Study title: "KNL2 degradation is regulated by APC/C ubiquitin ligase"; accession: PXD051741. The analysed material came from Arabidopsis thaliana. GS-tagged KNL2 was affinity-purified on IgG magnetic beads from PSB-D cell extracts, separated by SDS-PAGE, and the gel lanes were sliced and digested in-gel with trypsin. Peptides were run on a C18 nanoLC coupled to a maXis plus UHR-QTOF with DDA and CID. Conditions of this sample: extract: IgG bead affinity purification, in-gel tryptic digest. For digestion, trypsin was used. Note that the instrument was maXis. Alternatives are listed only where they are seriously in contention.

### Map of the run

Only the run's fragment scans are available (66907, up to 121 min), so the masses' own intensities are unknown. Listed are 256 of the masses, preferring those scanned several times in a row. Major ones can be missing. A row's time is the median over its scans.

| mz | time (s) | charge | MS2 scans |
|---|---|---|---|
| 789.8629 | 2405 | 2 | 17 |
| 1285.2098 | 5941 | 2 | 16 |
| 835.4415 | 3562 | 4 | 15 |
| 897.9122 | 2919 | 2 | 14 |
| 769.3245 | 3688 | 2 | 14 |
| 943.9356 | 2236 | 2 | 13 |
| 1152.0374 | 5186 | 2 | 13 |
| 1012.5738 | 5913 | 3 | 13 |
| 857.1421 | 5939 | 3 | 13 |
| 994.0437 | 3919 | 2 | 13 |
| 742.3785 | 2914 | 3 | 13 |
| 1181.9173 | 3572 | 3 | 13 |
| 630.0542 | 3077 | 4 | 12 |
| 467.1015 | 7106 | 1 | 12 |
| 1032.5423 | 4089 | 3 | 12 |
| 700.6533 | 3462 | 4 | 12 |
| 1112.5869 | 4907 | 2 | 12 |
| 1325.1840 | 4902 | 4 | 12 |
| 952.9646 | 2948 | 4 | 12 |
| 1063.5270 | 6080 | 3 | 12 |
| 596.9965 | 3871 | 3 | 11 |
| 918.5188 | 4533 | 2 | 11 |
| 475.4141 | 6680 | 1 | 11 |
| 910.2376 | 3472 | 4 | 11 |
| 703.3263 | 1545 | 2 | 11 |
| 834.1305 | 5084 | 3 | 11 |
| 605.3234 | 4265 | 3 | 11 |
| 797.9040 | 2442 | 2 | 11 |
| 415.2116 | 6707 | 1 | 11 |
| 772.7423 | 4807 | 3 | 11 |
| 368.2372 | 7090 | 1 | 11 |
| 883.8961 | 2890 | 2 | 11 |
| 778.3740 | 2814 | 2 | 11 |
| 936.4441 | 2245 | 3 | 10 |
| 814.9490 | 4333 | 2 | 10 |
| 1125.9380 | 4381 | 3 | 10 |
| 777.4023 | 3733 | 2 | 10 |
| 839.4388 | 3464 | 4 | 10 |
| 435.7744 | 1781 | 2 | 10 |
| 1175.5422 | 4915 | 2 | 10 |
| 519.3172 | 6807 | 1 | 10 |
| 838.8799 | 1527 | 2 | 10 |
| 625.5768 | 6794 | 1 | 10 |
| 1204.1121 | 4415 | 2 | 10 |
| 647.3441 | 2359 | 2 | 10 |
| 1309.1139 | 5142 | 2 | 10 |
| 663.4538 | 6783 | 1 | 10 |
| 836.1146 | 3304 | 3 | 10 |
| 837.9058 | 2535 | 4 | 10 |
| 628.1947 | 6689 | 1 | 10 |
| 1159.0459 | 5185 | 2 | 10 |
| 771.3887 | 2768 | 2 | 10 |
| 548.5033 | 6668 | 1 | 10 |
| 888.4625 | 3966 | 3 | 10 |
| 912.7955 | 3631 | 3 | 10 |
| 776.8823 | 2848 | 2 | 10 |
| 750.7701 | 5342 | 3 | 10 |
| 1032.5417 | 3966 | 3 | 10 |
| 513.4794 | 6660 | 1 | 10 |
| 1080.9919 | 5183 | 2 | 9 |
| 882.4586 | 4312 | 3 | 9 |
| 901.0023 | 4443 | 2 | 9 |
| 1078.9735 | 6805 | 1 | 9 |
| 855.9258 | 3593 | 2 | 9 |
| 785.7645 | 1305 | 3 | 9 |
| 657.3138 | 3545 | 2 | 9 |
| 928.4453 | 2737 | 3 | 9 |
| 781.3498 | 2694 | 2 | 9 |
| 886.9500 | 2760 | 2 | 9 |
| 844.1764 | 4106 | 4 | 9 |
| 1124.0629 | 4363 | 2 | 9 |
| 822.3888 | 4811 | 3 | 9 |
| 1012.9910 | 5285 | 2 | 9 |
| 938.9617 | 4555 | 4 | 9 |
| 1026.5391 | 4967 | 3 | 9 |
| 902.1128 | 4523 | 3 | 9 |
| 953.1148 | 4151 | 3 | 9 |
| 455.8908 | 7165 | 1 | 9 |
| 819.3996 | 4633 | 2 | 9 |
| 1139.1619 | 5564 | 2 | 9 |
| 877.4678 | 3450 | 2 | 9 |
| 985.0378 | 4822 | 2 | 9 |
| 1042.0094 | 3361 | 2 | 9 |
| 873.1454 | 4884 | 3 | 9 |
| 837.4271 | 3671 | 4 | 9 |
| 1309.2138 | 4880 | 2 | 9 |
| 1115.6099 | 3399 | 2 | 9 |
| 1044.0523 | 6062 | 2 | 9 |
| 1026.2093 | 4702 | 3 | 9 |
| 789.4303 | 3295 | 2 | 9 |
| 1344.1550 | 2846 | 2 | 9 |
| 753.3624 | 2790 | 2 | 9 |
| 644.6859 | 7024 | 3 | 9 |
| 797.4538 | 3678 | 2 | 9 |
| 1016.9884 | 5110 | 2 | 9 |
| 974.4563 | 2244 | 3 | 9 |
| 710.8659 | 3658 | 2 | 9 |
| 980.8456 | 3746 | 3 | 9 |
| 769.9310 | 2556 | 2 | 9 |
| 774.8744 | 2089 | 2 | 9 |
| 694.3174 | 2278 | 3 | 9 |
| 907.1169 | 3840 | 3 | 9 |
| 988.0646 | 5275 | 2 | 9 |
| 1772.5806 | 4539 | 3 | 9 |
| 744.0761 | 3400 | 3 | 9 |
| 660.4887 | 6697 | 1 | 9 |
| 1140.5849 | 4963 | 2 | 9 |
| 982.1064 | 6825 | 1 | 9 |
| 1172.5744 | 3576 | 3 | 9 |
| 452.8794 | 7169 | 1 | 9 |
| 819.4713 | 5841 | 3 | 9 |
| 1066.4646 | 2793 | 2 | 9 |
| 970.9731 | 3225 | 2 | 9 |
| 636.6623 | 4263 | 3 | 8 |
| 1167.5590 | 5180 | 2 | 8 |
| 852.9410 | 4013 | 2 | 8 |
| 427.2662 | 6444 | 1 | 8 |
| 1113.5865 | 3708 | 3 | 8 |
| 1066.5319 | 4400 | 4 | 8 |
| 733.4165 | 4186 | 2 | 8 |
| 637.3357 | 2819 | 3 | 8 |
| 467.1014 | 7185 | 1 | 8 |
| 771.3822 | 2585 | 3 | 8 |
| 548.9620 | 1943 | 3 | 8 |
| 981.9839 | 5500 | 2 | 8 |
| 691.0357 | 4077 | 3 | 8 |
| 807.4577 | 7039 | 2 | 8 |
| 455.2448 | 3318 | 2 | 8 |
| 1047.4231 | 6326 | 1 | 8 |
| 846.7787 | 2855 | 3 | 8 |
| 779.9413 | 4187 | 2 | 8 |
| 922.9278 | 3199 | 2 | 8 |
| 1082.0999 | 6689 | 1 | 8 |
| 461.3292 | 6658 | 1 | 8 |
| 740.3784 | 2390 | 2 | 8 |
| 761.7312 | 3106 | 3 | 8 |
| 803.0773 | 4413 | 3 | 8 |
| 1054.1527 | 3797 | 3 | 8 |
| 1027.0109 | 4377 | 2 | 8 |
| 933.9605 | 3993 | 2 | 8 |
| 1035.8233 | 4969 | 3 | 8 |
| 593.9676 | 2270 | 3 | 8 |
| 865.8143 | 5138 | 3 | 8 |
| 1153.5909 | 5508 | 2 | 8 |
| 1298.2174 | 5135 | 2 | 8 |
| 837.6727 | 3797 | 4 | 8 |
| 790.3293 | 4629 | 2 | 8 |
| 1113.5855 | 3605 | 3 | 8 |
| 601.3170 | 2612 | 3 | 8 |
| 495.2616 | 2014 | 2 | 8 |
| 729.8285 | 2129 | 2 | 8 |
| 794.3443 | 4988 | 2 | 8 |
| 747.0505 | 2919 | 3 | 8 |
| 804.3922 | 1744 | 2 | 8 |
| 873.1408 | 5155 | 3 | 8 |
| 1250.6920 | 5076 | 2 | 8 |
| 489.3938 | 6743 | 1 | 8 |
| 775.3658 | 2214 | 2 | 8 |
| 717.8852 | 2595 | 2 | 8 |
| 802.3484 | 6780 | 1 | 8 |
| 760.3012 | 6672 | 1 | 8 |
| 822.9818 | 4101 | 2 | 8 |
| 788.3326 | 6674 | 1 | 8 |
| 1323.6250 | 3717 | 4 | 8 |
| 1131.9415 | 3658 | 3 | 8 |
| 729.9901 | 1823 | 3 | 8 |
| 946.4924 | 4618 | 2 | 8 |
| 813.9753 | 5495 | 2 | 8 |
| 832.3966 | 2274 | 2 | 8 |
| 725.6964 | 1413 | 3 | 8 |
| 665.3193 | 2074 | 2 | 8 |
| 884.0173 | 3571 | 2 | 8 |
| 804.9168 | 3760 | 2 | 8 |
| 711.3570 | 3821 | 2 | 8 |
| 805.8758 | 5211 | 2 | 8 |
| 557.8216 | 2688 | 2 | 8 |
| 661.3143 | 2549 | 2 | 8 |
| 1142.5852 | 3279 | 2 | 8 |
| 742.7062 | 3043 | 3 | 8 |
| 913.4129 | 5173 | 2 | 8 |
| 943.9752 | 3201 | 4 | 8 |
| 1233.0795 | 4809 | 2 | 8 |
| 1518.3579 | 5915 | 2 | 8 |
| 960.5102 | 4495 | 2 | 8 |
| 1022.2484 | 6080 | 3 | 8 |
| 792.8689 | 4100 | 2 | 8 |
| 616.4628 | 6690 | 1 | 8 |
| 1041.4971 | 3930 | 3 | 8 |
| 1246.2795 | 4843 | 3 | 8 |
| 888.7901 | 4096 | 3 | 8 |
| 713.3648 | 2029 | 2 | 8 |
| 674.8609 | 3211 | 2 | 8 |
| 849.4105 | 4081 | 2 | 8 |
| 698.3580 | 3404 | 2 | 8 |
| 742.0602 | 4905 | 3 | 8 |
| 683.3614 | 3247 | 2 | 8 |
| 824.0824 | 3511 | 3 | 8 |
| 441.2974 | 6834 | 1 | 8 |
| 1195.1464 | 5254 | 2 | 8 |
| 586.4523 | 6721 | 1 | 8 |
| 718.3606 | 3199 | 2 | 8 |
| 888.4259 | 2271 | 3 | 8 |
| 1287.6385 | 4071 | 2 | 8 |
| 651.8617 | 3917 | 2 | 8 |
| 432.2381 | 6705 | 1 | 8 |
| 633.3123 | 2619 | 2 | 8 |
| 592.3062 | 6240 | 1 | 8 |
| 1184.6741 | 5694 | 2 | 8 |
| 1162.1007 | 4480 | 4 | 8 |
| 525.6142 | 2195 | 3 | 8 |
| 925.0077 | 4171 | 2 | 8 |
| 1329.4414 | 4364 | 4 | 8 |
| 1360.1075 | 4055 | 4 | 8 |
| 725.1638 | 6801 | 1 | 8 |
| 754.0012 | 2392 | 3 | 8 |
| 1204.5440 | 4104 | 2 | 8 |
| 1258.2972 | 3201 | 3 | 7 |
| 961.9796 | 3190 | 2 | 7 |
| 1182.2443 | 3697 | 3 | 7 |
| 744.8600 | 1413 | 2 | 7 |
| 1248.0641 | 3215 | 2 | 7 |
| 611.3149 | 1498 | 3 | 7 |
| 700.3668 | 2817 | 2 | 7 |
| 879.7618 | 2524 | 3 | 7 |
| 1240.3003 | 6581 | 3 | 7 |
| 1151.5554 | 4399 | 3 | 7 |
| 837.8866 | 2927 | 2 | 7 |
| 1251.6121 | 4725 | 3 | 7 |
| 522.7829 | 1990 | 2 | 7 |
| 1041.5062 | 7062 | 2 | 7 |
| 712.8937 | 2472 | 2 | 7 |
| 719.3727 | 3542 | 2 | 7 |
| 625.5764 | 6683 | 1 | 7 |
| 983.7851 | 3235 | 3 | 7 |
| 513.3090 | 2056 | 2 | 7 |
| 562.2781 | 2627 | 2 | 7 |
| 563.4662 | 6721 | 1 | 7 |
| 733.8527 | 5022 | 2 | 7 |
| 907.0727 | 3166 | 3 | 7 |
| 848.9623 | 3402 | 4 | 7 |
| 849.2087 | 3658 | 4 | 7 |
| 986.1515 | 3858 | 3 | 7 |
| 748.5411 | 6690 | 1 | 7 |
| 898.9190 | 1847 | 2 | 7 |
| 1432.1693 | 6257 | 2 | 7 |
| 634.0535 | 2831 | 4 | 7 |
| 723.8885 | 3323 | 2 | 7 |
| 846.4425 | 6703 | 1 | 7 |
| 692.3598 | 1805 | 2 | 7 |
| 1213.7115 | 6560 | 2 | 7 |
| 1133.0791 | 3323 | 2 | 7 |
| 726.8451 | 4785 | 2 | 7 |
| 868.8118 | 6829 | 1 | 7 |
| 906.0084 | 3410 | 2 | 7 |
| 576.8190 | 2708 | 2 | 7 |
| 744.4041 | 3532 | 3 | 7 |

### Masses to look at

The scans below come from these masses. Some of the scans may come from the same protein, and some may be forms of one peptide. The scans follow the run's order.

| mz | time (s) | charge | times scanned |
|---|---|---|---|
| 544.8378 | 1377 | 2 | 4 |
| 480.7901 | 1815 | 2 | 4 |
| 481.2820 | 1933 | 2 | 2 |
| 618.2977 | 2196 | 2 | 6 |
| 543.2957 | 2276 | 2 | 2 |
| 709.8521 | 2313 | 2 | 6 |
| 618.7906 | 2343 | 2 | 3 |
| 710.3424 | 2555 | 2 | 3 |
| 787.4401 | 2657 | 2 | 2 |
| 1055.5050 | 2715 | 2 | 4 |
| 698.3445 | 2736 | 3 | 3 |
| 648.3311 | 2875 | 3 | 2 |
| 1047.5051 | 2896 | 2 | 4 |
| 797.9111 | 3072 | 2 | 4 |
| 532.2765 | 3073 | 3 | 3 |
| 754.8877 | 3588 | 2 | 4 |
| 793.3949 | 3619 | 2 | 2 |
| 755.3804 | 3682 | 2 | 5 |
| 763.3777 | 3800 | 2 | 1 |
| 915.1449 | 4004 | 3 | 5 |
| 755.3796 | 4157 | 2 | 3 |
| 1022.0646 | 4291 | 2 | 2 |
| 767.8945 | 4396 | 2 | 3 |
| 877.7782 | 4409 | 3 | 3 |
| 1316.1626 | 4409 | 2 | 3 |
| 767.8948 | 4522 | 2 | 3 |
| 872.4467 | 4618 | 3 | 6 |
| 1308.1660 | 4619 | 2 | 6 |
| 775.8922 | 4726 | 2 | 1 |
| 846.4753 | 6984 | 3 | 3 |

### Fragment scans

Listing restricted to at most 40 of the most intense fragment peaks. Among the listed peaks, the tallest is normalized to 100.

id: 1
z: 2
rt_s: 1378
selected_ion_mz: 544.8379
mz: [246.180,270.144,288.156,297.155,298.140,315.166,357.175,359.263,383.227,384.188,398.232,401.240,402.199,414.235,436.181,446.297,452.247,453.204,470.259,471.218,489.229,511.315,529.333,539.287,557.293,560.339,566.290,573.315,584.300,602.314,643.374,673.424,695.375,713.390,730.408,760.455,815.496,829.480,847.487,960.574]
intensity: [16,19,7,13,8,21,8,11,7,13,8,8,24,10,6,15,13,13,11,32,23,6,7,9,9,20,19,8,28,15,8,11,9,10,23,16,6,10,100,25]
First choice: KISSINSIVK (0.99)
Source protein: Chaperonin CPN60, mitochondrial (CPN60, P29197)
Assignments: y2 (246.18) | y3 (359.26) | y4 (446.30) | y5 (560.34) | y6 (673.42) | y7 (760.46) | y8 (847.49) | y9 (960.57) | b5 (529.33) | b6 (643.37) | b7 (730.41) | y8-H2O (829.48) | internal ISS-H2O (270.14) | internal ISS (288.16) | internal SIN-H2O (297.16) | internal SIN (315.17) | internal ISSI (401.24) | internal SSIN (402.20) | internal NSIV (414.24)

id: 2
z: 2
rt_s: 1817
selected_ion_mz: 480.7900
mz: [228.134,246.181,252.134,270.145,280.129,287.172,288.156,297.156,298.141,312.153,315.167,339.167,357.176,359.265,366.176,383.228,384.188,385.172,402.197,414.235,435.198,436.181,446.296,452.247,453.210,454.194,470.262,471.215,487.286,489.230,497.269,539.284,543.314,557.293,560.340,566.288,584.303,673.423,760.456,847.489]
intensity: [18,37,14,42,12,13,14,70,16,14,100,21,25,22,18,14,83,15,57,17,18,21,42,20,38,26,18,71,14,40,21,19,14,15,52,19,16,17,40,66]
Against scan 1, this peptide measures about 128.10 Da lighter. Recurring here: that scan's y2, y3, y4, y5, y6, y7 and y8.
First choice: ISSINSIVK (0.99)
Source protein: Chaperonin CPN60, mitochondrial (CPN60, P29197)
Assignments: y2 (246.18) | y3 (359.27) | y4 (446.30) | y5 (560.34) | y6 (673.42) | y7 (760.46) | y8 (847.49) | b3 (288.16) | y5-NH3 (543.31) | b3-H2O (270.15) | b4-H2O (383.23) | b5-H2O (497.27) | b6-H2O (584.30) | internal SIN-H2O (297.16) | internal SIN (315.17) | internal SSIN (402.20) | internal NSIV (414.24)

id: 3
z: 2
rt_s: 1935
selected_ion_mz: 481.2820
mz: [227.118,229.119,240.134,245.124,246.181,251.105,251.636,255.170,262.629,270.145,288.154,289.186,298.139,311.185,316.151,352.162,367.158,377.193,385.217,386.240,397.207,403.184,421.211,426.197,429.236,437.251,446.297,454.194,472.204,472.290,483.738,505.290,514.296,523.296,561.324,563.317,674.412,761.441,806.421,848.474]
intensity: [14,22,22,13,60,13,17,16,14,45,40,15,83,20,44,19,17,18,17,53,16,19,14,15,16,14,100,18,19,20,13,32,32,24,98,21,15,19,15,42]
Against scan 2, the neutral mass is about 0.98 Da heavier. The peaks in common include that scan's b3, y2 and y4. Shifted by that mass: scan 2's y5 to 561.32, y6 to 674.41, y7 to 761.44, y8 to 848.47.
First choice: ISSIN(+0.98)SIVK (0.99)
Source protein: Chaperonin CPN60, mitochondrial (CPN60, P29197)
Assignments: y2 (246.18) | y4 (446.30) | y5 (561.32) | y6 (674.41) | y7 (761.44) | y8 (848.47) | b3 (288.15) | b3-H2O (270.15) | internal SIN(+0.98)-H2O (298.14) | internal SIN(+0.98) (316.15) | internal SSIN(+0.98) (403.18) | internal IN(+0.98)SI (429.24)

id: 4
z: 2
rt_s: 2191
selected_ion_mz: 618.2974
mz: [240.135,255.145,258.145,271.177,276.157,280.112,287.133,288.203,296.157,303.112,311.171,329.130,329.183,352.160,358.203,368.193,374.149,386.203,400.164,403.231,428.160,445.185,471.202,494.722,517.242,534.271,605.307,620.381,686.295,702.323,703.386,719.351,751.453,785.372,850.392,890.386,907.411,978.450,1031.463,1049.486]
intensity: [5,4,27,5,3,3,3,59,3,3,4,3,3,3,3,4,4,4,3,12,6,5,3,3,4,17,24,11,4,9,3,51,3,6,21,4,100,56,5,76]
First choice: SVAAGMNAMDLR (0.99)
Source protein: Chaperonin CPN60, mitochondrial (CPN60, P29197) (or a close relative)
Assignments: y2 (288.20) | y3 (403.23) | y4 (534.27) | y5 (605.31) | y6 (719.35) | y7 (850.39) | y8 (907.41) | y9 (978.45) | y10 (1049.49) | b3 (258.15) | b4 (329.18) | b5 (386.20) | b6 (517.24) | b8 (702.32) | y2-NH3 (271.18) | y8-NH3 (890.39) | b3-H2O (240.14) | b4-H2O (311.17) | b5-H2O (368.19) | internal GMN (303.11) | internal AGMN (374.15)

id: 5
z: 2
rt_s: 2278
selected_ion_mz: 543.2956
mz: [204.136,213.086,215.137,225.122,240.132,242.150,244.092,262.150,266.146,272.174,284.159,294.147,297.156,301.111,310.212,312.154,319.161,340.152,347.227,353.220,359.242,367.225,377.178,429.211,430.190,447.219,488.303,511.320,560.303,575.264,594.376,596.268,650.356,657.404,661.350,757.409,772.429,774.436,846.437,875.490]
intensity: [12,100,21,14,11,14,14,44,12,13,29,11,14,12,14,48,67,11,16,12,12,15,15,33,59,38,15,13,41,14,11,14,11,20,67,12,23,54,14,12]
First choice: (+26.02)-EGVITIQDGK (0.90)
Source protein: Chaperonin CPN60, mitochondrial (CPN60, P29197) (or a close relative)
Assignments: y2 (204.14) | y3 (319.16) | y4 (447.22) | y5 (560.30) | y6 (661.35) | y7 (774.44) | b2 (213.09) | b3 (312.15) | y4-H2O (429.21) | y4-NH3 (430.19) | y7-NH3 (757.41) | b3-H2O (294.15) | a3 (284.16) | internal IT (215.14) | internal IQ (242.15) | internal QD (244.09)

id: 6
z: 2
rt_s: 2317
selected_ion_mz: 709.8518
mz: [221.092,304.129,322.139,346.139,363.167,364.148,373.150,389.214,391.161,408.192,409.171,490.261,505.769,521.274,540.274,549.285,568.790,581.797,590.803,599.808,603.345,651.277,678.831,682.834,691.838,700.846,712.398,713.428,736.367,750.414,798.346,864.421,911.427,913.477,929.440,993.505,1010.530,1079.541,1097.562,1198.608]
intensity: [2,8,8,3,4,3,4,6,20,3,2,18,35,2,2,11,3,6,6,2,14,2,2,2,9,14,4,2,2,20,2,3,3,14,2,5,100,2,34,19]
First choice: GYTSPYFITNQK (0.99)
Source protein: Chaperonin CPN60, mitochondrial (CPN60, P29197)
Assignments: y3 (389.21) | y4 (490.26) | y5 (603.35) | y6 (750.41) | y7 (913.48) | y8 (1010.53) | y8(2+) (505.77) | y9 (1097.56) | y9(2+) (549.29) | y10 (1198.61) | y10(2+) (599.81) | b2 (221.09) | b3 (322.14) | b4 (409.17) | b8 (929.44) | y8-NH3 (993.51) | y9-H2O (1079.54) | y9-H2O(2+) (540.27) | y10-H2O(2+) (590.80) | b3-H2O (304.13) | b4-H2O (391.16) | b6-H2O (651.28) | b7-H2O (798.35) | b8-H2O (911.43) | precursor-H2O(2+) (700.85) | internal PYF (408.19) | internal PYFI (521.27) | internal PYFITN (736.37)

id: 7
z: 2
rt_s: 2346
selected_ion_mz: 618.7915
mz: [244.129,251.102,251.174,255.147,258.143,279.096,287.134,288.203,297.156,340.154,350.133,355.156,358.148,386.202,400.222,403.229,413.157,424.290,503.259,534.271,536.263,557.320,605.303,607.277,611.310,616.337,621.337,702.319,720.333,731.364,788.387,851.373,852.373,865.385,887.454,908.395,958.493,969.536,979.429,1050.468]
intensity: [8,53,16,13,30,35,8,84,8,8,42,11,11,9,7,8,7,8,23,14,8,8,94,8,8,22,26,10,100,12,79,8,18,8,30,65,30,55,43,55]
Relative to scan 4, this peptide measures about 0.99 Da heavier. Shared peaks include that scan's b3, b5, y2, y3, y4 and y5. Moved by the same mass: that scan's y6 to 720.33, y7 to 851.37, y8 to 908.40, y9 to 979.43, y10 to 1050.47.
First choice: SVAAGMN(+0.98)AMDLR (0.99)
Source protein: Chaperonin CPN60, mitochondrial (CPN60, P29197) (or a close relative)
Assignments: y2 (288.20) | y3 (403.23) | y4 (534.27) | y5 (605.30) | y6 (720.33) | y7 (851.37) | y8 (908.40) | y9 (979.43) | y10 (1050.47) | b3 (258.14) | b5 (386.20) | y6-H2O (702.32)

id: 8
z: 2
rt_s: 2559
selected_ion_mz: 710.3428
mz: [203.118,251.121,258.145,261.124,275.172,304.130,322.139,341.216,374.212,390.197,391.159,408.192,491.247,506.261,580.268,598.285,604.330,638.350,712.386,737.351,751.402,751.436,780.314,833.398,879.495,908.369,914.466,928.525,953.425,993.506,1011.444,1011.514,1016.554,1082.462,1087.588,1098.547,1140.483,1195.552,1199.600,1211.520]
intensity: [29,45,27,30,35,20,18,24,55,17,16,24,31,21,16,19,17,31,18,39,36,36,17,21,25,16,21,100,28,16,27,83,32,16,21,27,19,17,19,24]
Against scan 6, the neutral mass is about 0.98 Da heavier. Shared peaks include that scan's b3. Shifted by that mass: that scan's y3 to 390.20, y4 to 491.25, y5 to 604.33, y6 to 751.40, y7 to 914.47.
First choice: GYTSPYFITN(+0.98)QK (0.98)
Source protein: Chaperonin CPN60, mitochondrial (CPN60, P29197)
Assignments: y2 (275.17) | y3 (390.20) | y4 (491.25) | y5 (604.33) | y6 (751.40) | y7 (914.47) | y8 (1011.51) | y8(2+) (506.26) | y9 (1098.55) | y10 (1199.60) | b3 (322.14) | y2-NH3 (258.15) | y8-H2O (993.51) | b3-H2O (304.13) | b4-H2O (391.16) | internal PYF (408.19) | internal PYFITN(+0.98) (737.35)

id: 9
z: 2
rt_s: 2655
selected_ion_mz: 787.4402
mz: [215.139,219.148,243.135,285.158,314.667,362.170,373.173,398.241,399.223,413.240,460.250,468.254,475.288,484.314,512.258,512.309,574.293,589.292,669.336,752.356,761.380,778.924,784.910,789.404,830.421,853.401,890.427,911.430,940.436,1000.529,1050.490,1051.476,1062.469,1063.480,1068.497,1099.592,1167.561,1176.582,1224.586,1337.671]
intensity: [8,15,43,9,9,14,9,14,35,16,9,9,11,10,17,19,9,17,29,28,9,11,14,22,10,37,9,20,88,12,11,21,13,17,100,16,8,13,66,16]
First choice: RGISMAVDAVVTNLK (0.60); or anything else (0.40)
Source protein: Chaperonin CPN60, mitochondrial (CPN60, P29197), if the peptide is right
Assignments: y4 (475.29) | b8 (830.42) | b10 (1000.53) | b11 (1099.59) | precursor-NH3(2+) (778.92)

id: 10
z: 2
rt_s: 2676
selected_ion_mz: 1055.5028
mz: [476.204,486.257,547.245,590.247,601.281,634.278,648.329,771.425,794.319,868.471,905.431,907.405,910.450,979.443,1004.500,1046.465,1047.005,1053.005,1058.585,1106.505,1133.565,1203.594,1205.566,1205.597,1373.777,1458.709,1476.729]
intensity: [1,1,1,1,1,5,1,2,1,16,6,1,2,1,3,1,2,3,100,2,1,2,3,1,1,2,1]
First choice: M(+15.99)ISTSEEIAQVGTISAN(+0.98)GER (0.85); or anything else (0.15)
Source protein: Chaperonin CPN60, mitochondrial (CPN60, P29197)
Assignments: y4 (476.20) | y5 (547.25) | y6 (634.28) | y9 (905.43) | y10 (1004.50) | y12 (1203.59) | b7 (794.32) | b8 (907.41) | b10 (1106.51) | b11 (1205.57) | b14 (1476.73) | b6-CH4SO (601.28) | b14-H2O (1458.71)

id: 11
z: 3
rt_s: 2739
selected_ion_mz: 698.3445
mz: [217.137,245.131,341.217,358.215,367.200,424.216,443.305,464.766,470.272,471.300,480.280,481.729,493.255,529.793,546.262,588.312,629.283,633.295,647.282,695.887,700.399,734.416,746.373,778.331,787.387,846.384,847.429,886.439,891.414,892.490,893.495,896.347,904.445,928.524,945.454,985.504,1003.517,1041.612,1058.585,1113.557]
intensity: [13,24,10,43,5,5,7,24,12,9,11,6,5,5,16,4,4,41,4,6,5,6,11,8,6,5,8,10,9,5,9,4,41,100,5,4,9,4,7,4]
First choice: MISTSEEIAQVGTISANGER (0.99)
Source protein: Chaperonin CPN60, mitochondrial (CPN60, P29197)
Assignments: y5 (546.26) | y6 (633.30) | y7 (746.37) | y8 (847.43) | y8(2+) (424.22) | y9 (904.45) | y10 (1003.52) | y15(2+) (787.39) | b2 (245.13) | b7 (778.33) | b8 (891.41) | y9-H2O (886.44) | y10-H2O (985.50) | y10-H2O(2+) (493.26) | y11-H2O (1113.56) | a2 (217.14)

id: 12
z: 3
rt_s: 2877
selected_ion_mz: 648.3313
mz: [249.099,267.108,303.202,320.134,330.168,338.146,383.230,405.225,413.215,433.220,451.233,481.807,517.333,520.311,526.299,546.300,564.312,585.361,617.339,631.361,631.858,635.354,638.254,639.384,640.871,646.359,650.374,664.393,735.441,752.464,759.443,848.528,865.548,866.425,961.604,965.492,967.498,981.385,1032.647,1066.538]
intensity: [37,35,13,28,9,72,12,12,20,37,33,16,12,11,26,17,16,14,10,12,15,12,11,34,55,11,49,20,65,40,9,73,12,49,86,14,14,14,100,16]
First choice: TQKC(+47.98)ELDDPLILIHEK (0.35); or anything else (0.65)
Source protein: Chaperonin CPN60, mitochondrial (CPN60, P29197), if the peptide is right
Assignments: y3 (413.22) | y4 (526.30) | y5 (639.38) | y6 (752.46) | y7 (865.55) | y8(2+) (481.81) | b8 (981.39) | y6-NH3 (735.44) | y7-NH3 (848.53)

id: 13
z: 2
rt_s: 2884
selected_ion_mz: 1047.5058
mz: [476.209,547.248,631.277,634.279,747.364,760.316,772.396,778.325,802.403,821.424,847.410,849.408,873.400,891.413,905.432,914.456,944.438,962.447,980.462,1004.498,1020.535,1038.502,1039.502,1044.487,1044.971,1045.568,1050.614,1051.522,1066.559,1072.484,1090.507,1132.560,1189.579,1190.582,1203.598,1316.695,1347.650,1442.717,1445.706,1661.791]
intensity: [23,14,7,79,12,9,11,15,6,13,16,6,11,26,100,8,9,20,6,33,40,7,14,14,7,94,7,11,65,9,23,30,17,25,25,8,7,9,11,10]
Against scan 11, this peptide measures about 0.99 Da heavier. Shared peaks include scan 11's b7 and b8. Moved by the same mass: that scan's y5 to 547.25, y6 to 634.28, y7 to 747.36, y9 to 905.43, y10 to 1004.50.
First choice: MISTSEEIAQVGTISAN(+0.98)GER (0.90)
Source protein: Chaperonin CPN60, mitochondrial (CPN60, P29197)
Assignments: y4 (476.21) | y5 (547.25) | y6 (634.28) | y7 (747.36) | y9 (905.43) | y10 (1004.50) | y11 (1132.56) | y12 (1203.60) | y13 (1316.70) | y14 (1445.71) | y16 (1661.79) | b7 (778.33) | b8 (891.41) | b9 (962.45) | b10 (1090.51) | b11 (1189.58) | b13 (1347.65) | b6-H2O (631.28) | b7-H2O (760.32) | b8-H2O (873.40) | b9-H2O (944.44) | b14-H2O (1442.72) | precursor-H2O(2+) (1038.50)

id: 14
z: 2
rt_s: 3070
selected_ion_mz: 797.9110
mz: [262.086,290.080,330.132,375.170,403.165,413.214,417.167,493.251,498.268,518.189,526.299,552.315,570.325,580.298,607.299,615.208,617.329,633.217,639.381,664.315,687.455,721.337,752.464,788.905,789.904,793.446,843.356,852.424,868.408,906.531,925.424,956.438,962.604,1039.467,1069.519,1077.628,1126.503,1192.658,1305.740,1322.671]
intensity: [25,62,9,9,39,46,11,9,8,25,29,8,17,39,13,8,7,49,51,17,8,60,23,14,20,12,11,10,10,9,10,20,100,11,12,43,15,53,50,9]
First choice: C(+57.02)ELDDPLILIHEK (0.99)
Source protein: Chaperonin CPN60, mitochondrial (CPN60, P29197)
Assignments: y3 (413.21) | y4 (526.30) | y5 (639.38) | y6 (752.46) | y8 (962.60) | y9 (1077.63) | y10 (1192.66) | y11 (1305.74) | b2 (290.08) | b3 (403.17) | b4 (518.19) | b5 (633.22) | b7 (843.36) | b8 (956.44) | b9 (1069.52) | b5-H2O (615.21) | a2 (262.09) | a3 (375.17) | precursor-H2O(2+) (788.91) | internal PLILIH (687.46)

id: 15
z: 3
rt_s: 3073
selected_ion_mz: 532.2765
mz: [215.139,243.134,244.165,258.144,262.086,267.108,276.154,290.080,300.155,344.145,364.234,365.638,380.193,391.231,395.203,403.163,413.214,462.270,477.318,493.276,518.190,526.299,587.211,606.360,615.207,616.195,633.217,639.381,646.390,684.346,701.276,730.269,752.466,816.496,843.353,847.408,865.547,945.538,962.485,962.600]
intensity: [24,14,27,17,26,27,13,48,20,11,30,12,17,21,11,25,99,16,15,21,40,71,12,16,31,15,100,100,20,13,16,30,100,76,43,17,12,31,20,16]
Same neutral mass as scan 14, at another charge and at about the same time. Recurring here: scan 14's b4, b5, b7, y3, y4, y5, y6 and y8.
First choice: C(+57.02)ELDDPLILIHEK (0.99)
Source protein: Chaperonin CPN60, mitochondrial (CPN60, P29197)
Assignments: y2 (276.15) | y3 (413.21) | y4 (526.30) | y5 (639.38) | y6 (752.47) | y7 (865.55) | y8 (962.60) | b2 (290.08) | b3 (403.16) | b4 (518.19) | b5 (633.22) | b6 (730.27) | b7 (843.35) | y2-H2O (258.14) | y3-H2O (395.20) | b5-H2O (615.21) | a2 (262.09) | internal EL-CO (215.14) | internal EL (243.13) | internal HE (267.11) | internal LDD (344.15) | internal LIH (364.23) | internal IHE (380.19) | internal ILIH (477.32) | internal LIHE (493.28)

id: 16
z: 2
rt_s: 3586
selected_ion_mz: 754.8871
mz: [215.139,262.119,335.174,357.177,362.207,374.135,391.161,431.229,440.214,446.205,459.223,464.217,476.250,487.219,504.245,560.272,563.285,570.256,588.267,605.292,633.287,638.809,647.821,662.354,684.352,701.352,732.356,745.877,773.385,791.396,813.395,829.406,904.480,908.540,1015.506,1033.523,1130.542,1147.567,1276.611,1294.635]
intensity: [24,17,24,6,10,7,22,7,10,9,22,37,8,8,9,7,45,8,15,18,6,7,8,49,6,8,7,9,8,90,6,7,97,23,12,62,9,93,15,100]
First choice: TLFNELEVVEGMK (0.99)
Source protein: Chaperonin CPN60, mitochondrial (CPN60, P29197) (or a close relative)
Assignments: y3 (335.17) | y4 (464.22) | y5 (563.29) | y6 (662.35) | y7 (791.40) | y8 (904.48) | y9 (1033.52) | y10 (1147.57) | y11 (1294.64) | y11(2+) (647.82) | b2 (215.14) | b3 (362.21) | b4 (476.25) | b5 (605.29) | y4-H2O (446.21) | y7-H2O (773.39) | y9-H2O (1015.51) | y10-NH3 (1130.54) | y11-H2O (1276.61) | y11-H2O(2+) (638.81) | b4-NH3 (459.22) | b5-NH3 (588.27) | b6-NH3 (701.35) | b7-H2O (829.41) | precursor-H2O(2+) (745.88) | internal FN (262.12) | internal NEL (357.18) | internal FNE (391.16) | internal LFNE (504.25)

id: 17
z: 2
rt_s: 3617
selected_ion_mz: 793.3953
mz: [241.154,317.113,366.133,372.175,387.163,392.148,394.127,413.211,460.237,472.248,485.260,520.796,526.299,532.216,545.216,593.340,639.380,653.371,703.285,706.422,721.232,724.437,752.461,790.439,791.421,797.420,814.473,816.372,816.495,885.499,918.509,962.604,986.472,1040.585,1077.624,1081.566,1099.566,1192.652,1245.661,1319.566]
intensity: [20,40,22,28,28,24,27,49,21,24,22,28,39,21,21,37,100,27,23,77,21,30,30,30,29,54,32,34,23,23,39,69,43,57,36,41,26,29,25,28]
Against scan 14, the neutral mass is about 9.03 Da lighter. Recurring here: that scan's y3, y4, y5, y6, y8, y9 and y10. Shifted by that mass: scan 14's b3 to 394.13.
First choice: C(+47.98)ELDDPLILIHEK (0.90)
Source protein: Chaperonin CPN60, mitochondrial (CPN60, P29197)
Assignments: y3 (413.21) | y4 (526.30) | y5 (639.38) | y6 (752.46) | y8 (962.60) | y9 (1077.62) | y10 (1192.65) | y11(2+) (653.37) | b3 (394.13) | b6 (721.23) | a3 (366.13)

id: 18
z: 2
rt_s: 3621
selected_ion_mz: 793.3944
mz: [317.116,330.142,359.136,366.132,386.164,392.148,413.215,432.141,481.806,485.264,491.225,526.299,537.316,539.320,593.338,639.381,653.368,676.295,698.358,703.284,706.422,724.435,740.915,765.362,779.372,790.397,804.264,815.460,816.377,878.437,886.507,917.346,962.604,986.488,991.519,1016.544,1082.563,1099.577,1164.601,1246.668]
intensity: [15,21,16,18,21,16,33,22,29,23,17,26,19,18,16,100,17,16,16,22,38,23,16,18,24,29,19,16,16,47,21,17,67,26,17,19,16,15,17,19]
Same precursor as scan 17 and at about the same time. Shared peaks include that scan's y3, y4, y5 and y8.
First choice: C(+47.98)ELDDPLILIHEK (0.85); or anything else (0.15)
Source protein: Chaperonin CPN60, mitochondrial (CPN60, P29197)
Assignments: y3 (413.22) | y4 (526.30) | y5 (639.38) | y8 (962.60) | y8(2+) (481.81) | y9(2+) (539.32) | a3 (366.13)

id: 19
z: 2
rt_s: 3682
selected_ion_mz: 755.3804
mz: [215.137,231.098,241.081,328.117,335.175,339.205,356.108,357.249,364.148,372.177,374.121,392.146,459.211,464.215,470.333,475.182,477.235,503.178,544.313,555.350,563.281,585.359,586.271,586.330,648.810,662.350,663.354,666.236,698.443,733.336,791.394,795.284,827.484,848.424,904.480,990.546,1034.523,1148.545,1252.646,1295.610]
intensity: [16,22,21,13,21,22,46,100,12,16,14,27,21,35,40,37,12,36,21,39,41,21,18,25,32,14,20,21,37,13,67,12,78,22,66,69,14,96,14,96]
Compared with scan 16, the neutral mass is about 0.99 Da heavier. Shared peaks include scan 16's b2, y3, y4, y5, y6, y7 and y8. Moved by the same mass: that scan's b4 to 477.24, y10 to 1148.55, y11 to 1295.61.
First choice: TLFN(+0.98)ELEVVEGMK (0.99)
Source protein: Chaperonin CPN60, mitochondrial (CPN60, P29197) (or a close relative)
Assignments: y3 (335.18) | y4 (464.22) | y5 (563.28) | y6 (662.35) | y7 (791.39) | y8 (904.48) | y10 (1148.55) | y11 (1295.61) | b2 (215.14) | b4 (477.24) | internal ELE (372.18) | internal FN(+0.98)E (392.15)

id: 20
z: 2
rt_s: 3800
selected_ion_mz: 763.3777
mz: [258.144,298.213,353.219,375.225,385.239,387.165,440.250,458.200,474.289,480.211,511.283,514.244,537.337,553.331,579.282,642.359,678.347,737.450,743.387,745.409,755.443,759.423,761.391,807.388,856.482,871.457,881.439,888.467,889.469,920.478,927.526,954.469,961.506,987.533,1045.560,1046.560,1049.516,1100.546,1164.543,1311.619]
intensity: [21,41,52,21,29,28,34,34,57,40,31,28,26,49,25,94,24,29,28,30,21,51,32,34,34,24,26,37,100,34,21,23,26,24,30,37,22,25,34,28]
Compared with scan 19, the neutral mass is about 15.99 Da heavier. Moved by the same mass: that scan's y4 to 480.21, y5 to 579.28, y6 to 678.35, y7 to 807.39, y8 to 920.48.
First choice: TLFN(+0.98)ELEVVEGM(+15.99)K (0.99)
Source protein: Chaperonin CPN60, mitochondrial (CPN60, P29197) (or a close relative)
Assignments: y4 (480.21) | y5 (579.28) | y6 (678.35) | y7 (807.39) | y8 (920.48) | y9 (1049.52) | y10 (1164.54) | y11 (1311.62) | y7-CH4SO (743.39) | y10-CH4SO (1100.55)

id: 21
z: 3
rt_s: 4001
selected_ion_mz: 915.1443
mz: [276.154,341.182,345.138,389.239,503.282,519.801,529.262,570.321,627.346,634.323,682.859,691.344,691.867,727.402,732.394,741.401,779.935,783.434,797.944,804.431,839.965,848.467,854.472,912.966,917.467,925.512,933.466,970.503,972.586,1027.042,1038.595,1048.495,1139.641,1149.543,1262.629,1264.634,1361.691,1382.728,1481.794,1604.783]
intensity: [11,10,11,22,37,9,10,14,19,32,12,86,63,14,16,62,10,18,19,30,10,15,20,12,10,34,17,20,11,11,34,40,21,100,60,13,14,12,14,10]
First choice: KANLQDLAALTGGEVITDELGMNLEK (0.99)
Source protein: Chaperonin CPN60, mitochondrial (CPN60, P29197)
Assignments: y2 (276.15) | y3 (389.24) | y4 (503.28) | y5 (634.32) | y6 (691.34) | y7 (804.43) | y8 (933.47) | y9 (1048.50) | y10 (1149.54) | y11 (1262.63) | y12 (1361.69) | y15 (1604.78) | b7 (783.43) | b8 (854.47) | b9 (925.51) | b10 (1038.60) | b10(2+) (519.80) | b11 (1139.64) | b11(2+) (570.32) | b13(2+) (627.35) | b14 (1382.73) | b14(2+) (691.87) | b15 (1481.79) | b15(2+) (741.40) | b16(2+) (797.94) | b17(2+) (848.47) | b19(2+) (970.50) | b20(2+) (1027.04) | b14-H2O(2+) (682.86) | b15-H2O(2+) (732.39) | internal TGGE (345.14)

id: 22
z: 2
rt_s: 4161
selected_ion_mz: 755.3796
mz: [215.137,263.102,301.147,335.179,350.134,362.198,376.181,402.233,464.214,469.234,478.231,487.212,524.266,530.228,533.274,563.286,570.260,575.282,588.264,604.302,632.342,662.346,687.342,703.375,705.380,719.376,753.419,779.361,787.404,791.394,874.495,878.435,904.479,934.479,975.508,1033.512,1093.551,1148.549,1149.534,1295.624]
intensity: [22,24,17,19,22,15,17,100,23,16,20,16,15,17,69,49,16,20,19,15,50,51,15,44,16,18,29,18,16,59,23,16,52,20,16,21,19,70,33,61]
Same precursor as scan 19, but 8 min later. The peaks in common include scan 19's y3, y4, y5, y6, y7, y8, y10 and y11.
First choice: TLFN(+0.98)ELEVVEGMK (0.99)
Source protein: Chaperonin CPN60, mitochondrial (CPN60, P29197) (or a close relative)
Assignments: y3 (335.18) | y4 (464.21) | y5 (563.29) | y6 (662.35) | y7 (791.39) | y8 (904.48) | y9 (1033.51) | y10 (1148.55) | y11 (1295.62) | b2 (215.14) | b5-H2O (588.26)

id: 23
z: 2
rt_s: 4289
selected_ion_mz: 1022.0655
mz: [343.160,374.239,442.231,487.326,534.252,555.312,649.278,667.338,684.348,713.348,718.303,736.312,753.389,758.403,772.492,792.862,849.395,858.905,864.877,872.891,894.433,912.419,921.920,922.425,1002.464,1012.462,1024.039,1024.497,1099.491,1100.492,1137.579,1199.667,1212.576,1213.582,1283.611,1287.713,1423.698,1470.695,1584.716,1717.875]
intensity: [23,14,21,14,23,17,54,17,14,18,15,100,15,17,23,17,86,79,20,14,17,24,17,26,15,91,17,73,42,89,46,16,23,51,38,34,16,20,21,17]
First choice: LIVSEDVESDALATLILNK (0.80); or anything else (0.20)
Source protein: Chaperonin CPN60, mitochondrial (CPN60, P29197), if the peptide is right
Assignments: y3 (374.24) | y4 (487.33) | y7 (772.49) | y12 (1287.71) | y16 (1717.88)

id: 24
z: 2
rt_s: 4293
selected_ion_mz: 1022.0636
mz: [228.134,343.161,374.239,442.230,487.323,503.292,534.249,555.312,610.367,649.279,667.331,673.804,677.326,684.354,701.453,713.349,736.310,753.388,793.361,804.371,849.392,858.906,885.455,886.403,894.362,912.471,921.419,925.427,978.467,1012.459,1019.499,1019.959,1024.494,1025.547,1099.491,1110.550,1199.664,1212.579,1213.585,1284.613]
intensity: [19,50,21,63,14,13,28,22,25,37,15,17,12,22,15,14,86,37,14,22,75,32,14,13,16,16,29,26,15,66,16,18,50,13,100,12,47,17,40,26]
First choice: LIVSEDVESDALATLILNK (0.60); or anything else (0.40)
Source protein: Chaperonin CPN60, mitochondrial (CPN60, P29197), if the peptide is right
Assignments: y3 (374.24) | y4 (487.32) | y6 (701.45) | b8 (885.46)

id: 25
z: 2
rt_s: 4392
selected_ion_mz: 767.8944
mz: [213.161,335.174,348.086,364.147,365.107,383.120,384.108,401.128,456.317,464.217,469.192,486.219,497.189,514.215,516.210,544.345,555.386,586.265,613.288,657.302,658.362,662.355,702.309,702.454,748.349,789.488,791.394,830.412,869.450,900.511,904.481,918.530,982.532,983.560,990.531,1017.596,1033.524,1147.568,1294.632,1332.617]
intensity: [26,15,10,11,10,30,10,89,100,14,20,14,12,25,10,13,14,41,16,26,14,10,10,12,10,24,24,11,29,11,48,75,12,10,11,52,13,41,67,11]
Relative to scan 16, this peptide measures about 26.01 Da heavier. Recurring here: scan 16's y3, y4, y6, y7, y8, y9, y10 and y11.
First choice: (+26.02)-TLFNELEVVEGMK (0.70); or anything else (0.30)
Source protein: Chaperonin CPN60, mitochondrial (CPN60, P29197) (or a close relative), if the peptide is right
Assignments: y3 (335.17) | y4 (464.22) | y6 (662.36) | y7 (791.39) | y8 (904.48) | y9 (1033.52) | y10 (1147.57) | y11 (1294.63) | a2 (213.16) | internal NELE (486.22)

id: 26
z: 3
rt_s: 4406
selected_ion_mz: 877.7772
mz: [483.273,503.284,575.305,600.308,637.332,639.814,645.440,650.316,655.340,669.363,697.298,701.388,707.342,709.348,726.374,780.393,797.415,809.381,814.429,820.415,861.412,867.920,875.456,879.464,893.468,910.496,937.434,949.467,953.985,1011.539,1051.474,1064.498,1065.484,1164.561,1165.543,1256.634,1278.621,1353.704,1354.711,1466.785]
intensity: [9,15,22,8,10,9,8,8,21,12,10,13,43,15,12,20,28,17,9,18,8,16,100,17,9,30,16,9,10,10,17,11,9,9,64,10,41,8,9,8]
First choice: ANLQDLAALTGGEVITDELGM(+15.99)NLEK (0.99)
Source protein: Chaperonin CPN60, mitochondrial (CPN60, P29197)
Assignments: y4 (503.28) | y5 (650.32) | y6 (707.34) | y7 (820.42) | y8 (949.47) | y9 (1064.50) | y10 (1165.54) | y11 (1278.62) | y11(2+) (639.81) | y16(2+) (861.41) | b6 (655.34) | b7 (726.37) | b8 (797.42) | b9 (910.50) | b10 (1011.54) | b14 (1353.70) | b15 (1466.79) | b6-H2O (637.33) | b7-NH3 (709.35) | b8-NH3 (780.39) | b9-NH3 (893.47) | b14+i (1354.71)

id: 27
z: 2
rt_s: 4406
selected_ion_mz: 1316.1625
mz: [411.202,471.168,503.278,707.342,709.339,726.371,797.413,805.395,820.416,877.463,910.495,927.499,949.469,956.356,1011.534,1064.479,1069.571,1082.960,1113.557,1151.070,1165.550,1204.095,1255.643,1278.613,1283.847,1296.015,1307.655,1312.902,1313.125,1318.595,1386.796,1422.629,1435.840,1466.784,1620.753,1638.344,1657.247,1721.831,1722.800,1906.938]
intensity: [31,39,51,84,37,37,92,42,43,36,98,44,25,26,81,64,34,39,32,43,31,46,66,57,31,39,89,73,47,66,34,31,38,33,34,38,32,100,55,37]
Same neutral mass as scan 26, in a different charge state and at about the same time. Recurring here: scan 26's b15, y4, y6, y7, y8, y9, y10 and y11.
First choice: ANLQDLAALTGGEVITDELGM(+15.99)NLEK (0.90)
Source protein: Chaperonin CPN60, mitochondrial (CPN60, P29197)
Assignments: y4 (503.28) | y6 (707.34) | y7 (820.42) | y8 (949.47) | y9 (1064.48) | y10 (1165.55) | y11 (1278.61) | y15 (1620.75) | y16 (1721.83) | b7 (726.37) | b8 (797.41) | b9 (910.50) | b10 (1011.53) | b15 (1466.78) | b7-NH3 (709.34) | b19-H2O (1906.94) | precursor-NH3(2+) (1307.66)

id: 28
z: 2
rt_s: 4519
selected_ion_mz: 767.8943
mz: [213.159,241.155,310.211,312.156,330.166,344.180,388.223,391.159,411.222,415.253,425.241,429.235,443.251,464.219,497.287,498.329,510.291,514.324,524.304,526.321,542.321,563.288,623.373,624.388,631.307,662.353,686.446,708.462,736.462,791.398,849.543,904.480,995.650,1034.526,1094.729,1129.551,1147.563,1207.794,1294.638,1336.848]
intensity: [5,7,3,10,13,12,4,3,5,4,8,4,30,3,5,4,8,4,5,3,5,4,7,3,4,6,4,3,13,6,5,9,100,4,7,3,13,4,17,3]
Against scan 16, this peptide measures about 26.01 Da heavier. Recurring here: that scan's y4, y5, y6, y7, y8, y10 and y11. Shifted by that mass: that scan's b2 to 241.16, b3 to 388.22, b5 to 631.31.
First choice: (+26.02)-TLFNELEVVEGMK (0.85); or anything else (0.15)
Source protein: Chaperonin CPN60, mitochondrial (CPN60, P29197) (or a close relative)
Assignments: y4 (464.22) | y5 (563.29) | y6 (662.35) | y7 (791.40) | y8 (904.48) | y10 (1147.56) | y11 (1294.64) | b2 (241.16) | b3 (388.22) | b5 (631.31) | y10-H2O (1129.55) | a2 (213.16) | internal FNE (391.16)

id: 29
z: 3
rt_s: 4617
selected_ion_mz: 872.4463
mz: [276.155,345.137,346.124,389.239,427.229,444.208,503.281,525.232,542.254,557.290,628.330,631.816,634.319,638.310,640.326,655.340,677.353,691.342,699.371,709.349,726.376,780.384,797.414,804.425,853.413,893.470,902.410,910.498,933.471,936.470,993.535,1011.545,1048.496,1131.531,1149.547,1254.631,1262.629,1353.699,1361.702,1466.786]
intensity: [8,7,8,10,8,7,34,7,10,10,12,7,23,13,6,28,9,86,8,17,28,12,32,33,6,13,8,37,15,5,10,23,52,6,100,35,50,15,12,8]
Compared with scan 26, this peptide measures about 15.99 Da lighter. The peaks in common include that scan's b6, b7, b8, b9, b10, b14, b15 and y4. Moved by the same mass: that scan's y5 to 634.32, y6 to 691.34, y7 to 804.43, y8 to 933.47, y9 to 1048.50.
First choice: ANLQDLAALTGGEVITDELGMNLEK (0.99)
Source protein: Chaperonin CPN60, mitochondrial (CPN60, P29197)
Assignments: y2 (276.16) | y3 (389.24) | y4 (503.28) | y5 (634.32) | y6 (691.34) | y7 (804.43) | y8 (933.47) | y9 (1048.50) | y10 (1149.55) | y11 (1262.63) | y11(2+) (631.82) | y12 (1361.70) | y16(2+) (853.41) | b4 (427.23) | b5 (542.25) | b6 (655.34) | b7 (726.38) | b8 (797.41) | b9 (910.50) | b10 (1011.55) | b13 (1254.63) | b14 (1353.70) | b15 (1466.79) | y10-H2O (1131.53) | y18-H2O(2+) (936.47) | b5-NH3 (525.23) | b6-NH3 (638.31) | b7-NH3 (709.35) | b8-NH3 (780.38) | b9-NH3 (893.47) | b10-H2O (993.54) | internal TDE (346.12)

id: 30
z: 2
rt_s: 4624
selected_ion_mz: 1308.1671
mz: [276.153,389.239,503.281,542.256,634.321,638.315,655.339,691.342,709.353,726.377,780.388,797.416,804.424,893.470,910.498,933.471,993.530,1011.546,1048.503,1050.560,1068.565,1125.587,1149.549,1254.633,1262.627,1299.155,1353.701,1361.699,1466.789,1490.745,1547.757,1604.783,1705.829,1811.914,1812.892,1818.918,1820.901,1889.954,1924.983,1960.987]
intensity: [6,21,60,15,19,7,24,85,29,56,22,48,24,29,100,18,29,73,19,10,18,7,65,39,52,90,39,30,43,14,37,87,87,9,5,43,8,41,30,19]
The same neutral mass as scan 29, at another charge and at about the same time. Recurring here: that scan's y5, y6, y7, y8, y9, y10, y11 and y12.
First choice: ANLQDLAALTGGEVITDELGMNLEK (0.99)
Source protein: Chaperonin CPN60, mitochondrial (CPN60, P29197)
Assignments: y2 (276.15) | y3 (389.24) | y4 (503.28) | y5 (634.32) | y6 (691.34) | y7 (804.42) | y8 (933.47) | y9 (1048.50) | y10 (1149.55) | y11 (1262.63) | y12 (1361.70) | y13 (1490.75) | y14 (1547.76) | y15 (1604.78) | y16 (1705.83) | y17 (1818.92) | y18 (1889.95) | y19 (1960.99) | b5 (542.26) | b6 (655.34) | b7 (726.38) | b8 (797.42) | b9 (910.50) | b10 (1011.55) | b11 (1068.57) | b12 (1125.59) | b13 (1254.63) | b14 (1353.70) | b15 (1466.79) | b18 (1811.91) | b19 (1924.98) | b6-NH3 (638.32) | b7-NH3 (709.35) | b8-NH3 (780.39) | b9-NH3 (893.47) | b10-H2O (993.53) | b11-H2O (1050.56) | precursor-H2O(2+) (1299.16)

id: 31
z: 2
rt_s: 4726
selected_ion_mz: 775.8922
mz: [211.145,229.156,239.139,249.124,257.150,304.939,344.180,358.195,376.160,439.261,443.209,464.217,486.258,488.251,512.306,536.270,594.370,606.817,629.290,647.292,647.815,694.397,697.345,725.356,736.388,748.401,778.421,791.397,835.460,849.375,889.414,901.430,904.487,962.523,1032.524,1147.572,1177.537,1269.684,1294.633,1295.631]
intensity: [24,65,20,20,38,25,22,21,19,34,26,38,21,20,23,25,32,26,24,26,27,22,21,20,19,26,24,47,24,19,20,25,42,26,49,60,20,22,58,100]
Compared with scan 16, this peptide measures about 42.01 Da heavier. Shared peaks include that scan's y4, y7, y8, y10, y11 and y11(2+). Shifted by that mass: scan 16's b2 to 257.15, b5 to 647.29.
First choice: (+42.01)-TLFNELEVVEGMK (0.75); or anything else (0.25)
Source protein: Chaperonin CPN60, mitochondrial (CPN60, P29197) (or a close relative), if the peptide is right
Assignments: y4 (464.22) | y7 (791.40) | y8 (904.49) | y10 (1147.57) | y11 (1294.63) | y11(2+) (647.82) | b2 (257.15) | b5 (647.29) | b7 (889.41) | b2-H2O (239.14) | b5-H2O (629.29) | a2 (229.16)

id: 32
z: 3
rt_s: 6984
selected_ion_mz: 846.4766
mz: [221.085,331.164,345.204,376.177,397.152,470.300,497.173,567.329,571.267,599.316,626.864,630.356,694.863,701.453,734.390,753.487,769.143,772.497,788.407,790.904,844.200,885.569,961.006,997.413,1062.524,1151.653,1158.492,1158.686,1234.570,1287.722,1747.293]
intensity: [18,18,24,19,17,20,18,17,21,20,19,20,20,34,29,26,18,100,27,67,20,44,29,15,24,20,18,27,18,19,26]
First choice: QRPLLIVSEDVESDALATLILNK (0.90)
Source protein: Chaperonin CPN60, mitochondrial (CPN60, P29197)
Assignments: y6 (701.45) | y7 (772.50) | y8 (885.57) | y11 (1158.69) | y12 (1287.72) | b10 (1151.65) | y4-NH3 (470.30) | b10-H2O(2+) (567.33) | b18-NH3(2+) (961.01)

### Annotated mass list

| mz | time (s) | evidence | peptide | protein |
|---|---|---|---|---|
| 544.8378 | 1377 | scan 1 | KISSINSIVK | CPN60 |
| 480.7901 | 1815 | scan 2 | ISSINSIVK | CPN60 |
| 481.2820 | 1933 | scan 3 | ISSIN(+0.98)SIVK | CPN60 |
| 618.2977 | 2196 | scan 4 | SVAAGMNAMDLR | CPN60 (or a close relative) |
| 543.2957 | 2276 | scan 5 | (+26.02)-EGVITIQDGK | CPN60 (or a close relative) |
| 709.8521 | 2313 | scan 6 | GYTSPYFITNQK | CPN60 |
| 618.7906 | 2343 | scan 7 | SVAAGMN(+0.98)AMDLR | CPN60 (or a close relative) |
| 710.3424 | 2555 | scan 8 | GYTSPYFITN(+0.98)QK | CPN60 |
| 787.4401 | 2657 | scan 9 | RGISMAVDAVVTNLK (uncertain) | CPN60, if the peptide is right |
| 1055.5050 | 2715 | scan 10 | M(+15.99)ISTSEEIAQVGTISAN(+0.98)GER | CPN60 |
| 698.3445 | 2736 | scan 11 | MISTSEEIAQVGTISANGER | CPN60 |
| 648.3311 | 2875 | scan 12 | TQKC(+47.98)ELDDPLILIHEK (only a guess) | CPN60, if the peptide is right |
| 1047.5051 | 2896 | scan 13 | MISTSEEIAQVGTISAN(+0.98)GER | CPN60 |
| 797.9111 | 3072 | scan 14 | C(+57.02)ELDDPLILIHEK | CPN60 |
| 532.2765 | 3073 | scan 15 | C(+57.02)ELDDPLILIHEK | CPN60 |
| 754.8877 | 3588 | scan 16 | TLFNELEVVEGMK | CPN60 (or a close relative) |
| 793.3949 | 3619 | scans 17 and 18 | C(+47.98)ELDDPLILIHEK | CPN60 |
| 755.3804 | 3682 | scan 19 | TLFN(+0.98)ELEVVEGMK | CPN60 (or a close relative) |
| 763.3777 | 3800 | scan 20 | TLFN(+0.98)ELEVVEGM(+15.99)K | CPN60 (or a close relative) |
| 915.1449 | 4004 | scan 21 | KANLQDLAALTGGEVITDELGMNLEK | CPN60 |
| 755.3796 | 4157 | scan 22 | TLFN(+0.98)ELEVVEGMK | CPN60 (or a close relative) |
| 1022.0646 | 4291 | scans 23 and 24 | LIVSEDVESDALATLILNK (uncertain) | CPN60, if the peptide is right |
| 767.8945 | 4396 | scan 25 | (+26.02)-TLFNELEVVEGMK (uncertain) | CPN60 (or a close relative), if the peptide is right |
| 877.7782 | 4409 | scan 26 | ANLQDLAALTGGEVITDELGM(+15.99)NLEK | CPN60 |
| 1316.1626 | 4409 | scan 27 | ANLQDLAALTGGEVITDELGM(+15.99)NLEK | CPN60 |
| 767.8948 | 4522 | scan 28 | (+26.02)-TLFNELEVVEGMK | CPN60 (or a close relative) |
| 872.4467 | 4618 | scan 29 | ANLQDLAALTGGEVITDELGMNLEK | CPN60 |
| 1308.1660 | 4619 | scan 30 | ANLQDLAALTGGEVITDELGMNLEK | CPN60 |
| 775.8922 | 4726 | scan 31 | (+42.01)-TLFNELEVVEGMK (uncertain) | CPN60 (or a close relative), if the peptide is right |
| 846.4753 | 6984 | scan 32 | QRPLLIVSEDVESDALATLILNK | CPN60 |

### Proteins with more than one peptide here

- Scans 1, 2, 3, 4, 5, 6, 7, 8, 10, 11, 13, 14, 15, 16, 17, 18, 19, 20, 21, 22, 26, 27, 28, 29, 30 and 32: 11 peptides of Chaperonin CPN60, mitochondrial (CPN60, P29197). These scans cover residues 136-147, 167-186, 202-224, 228-239, 243-265, 274-296 and 316-341 of its 577 residues. 3 of the peptides could also come from a close relative. Scans 9, 12, 23, 24, 25 and 31 may belong here too.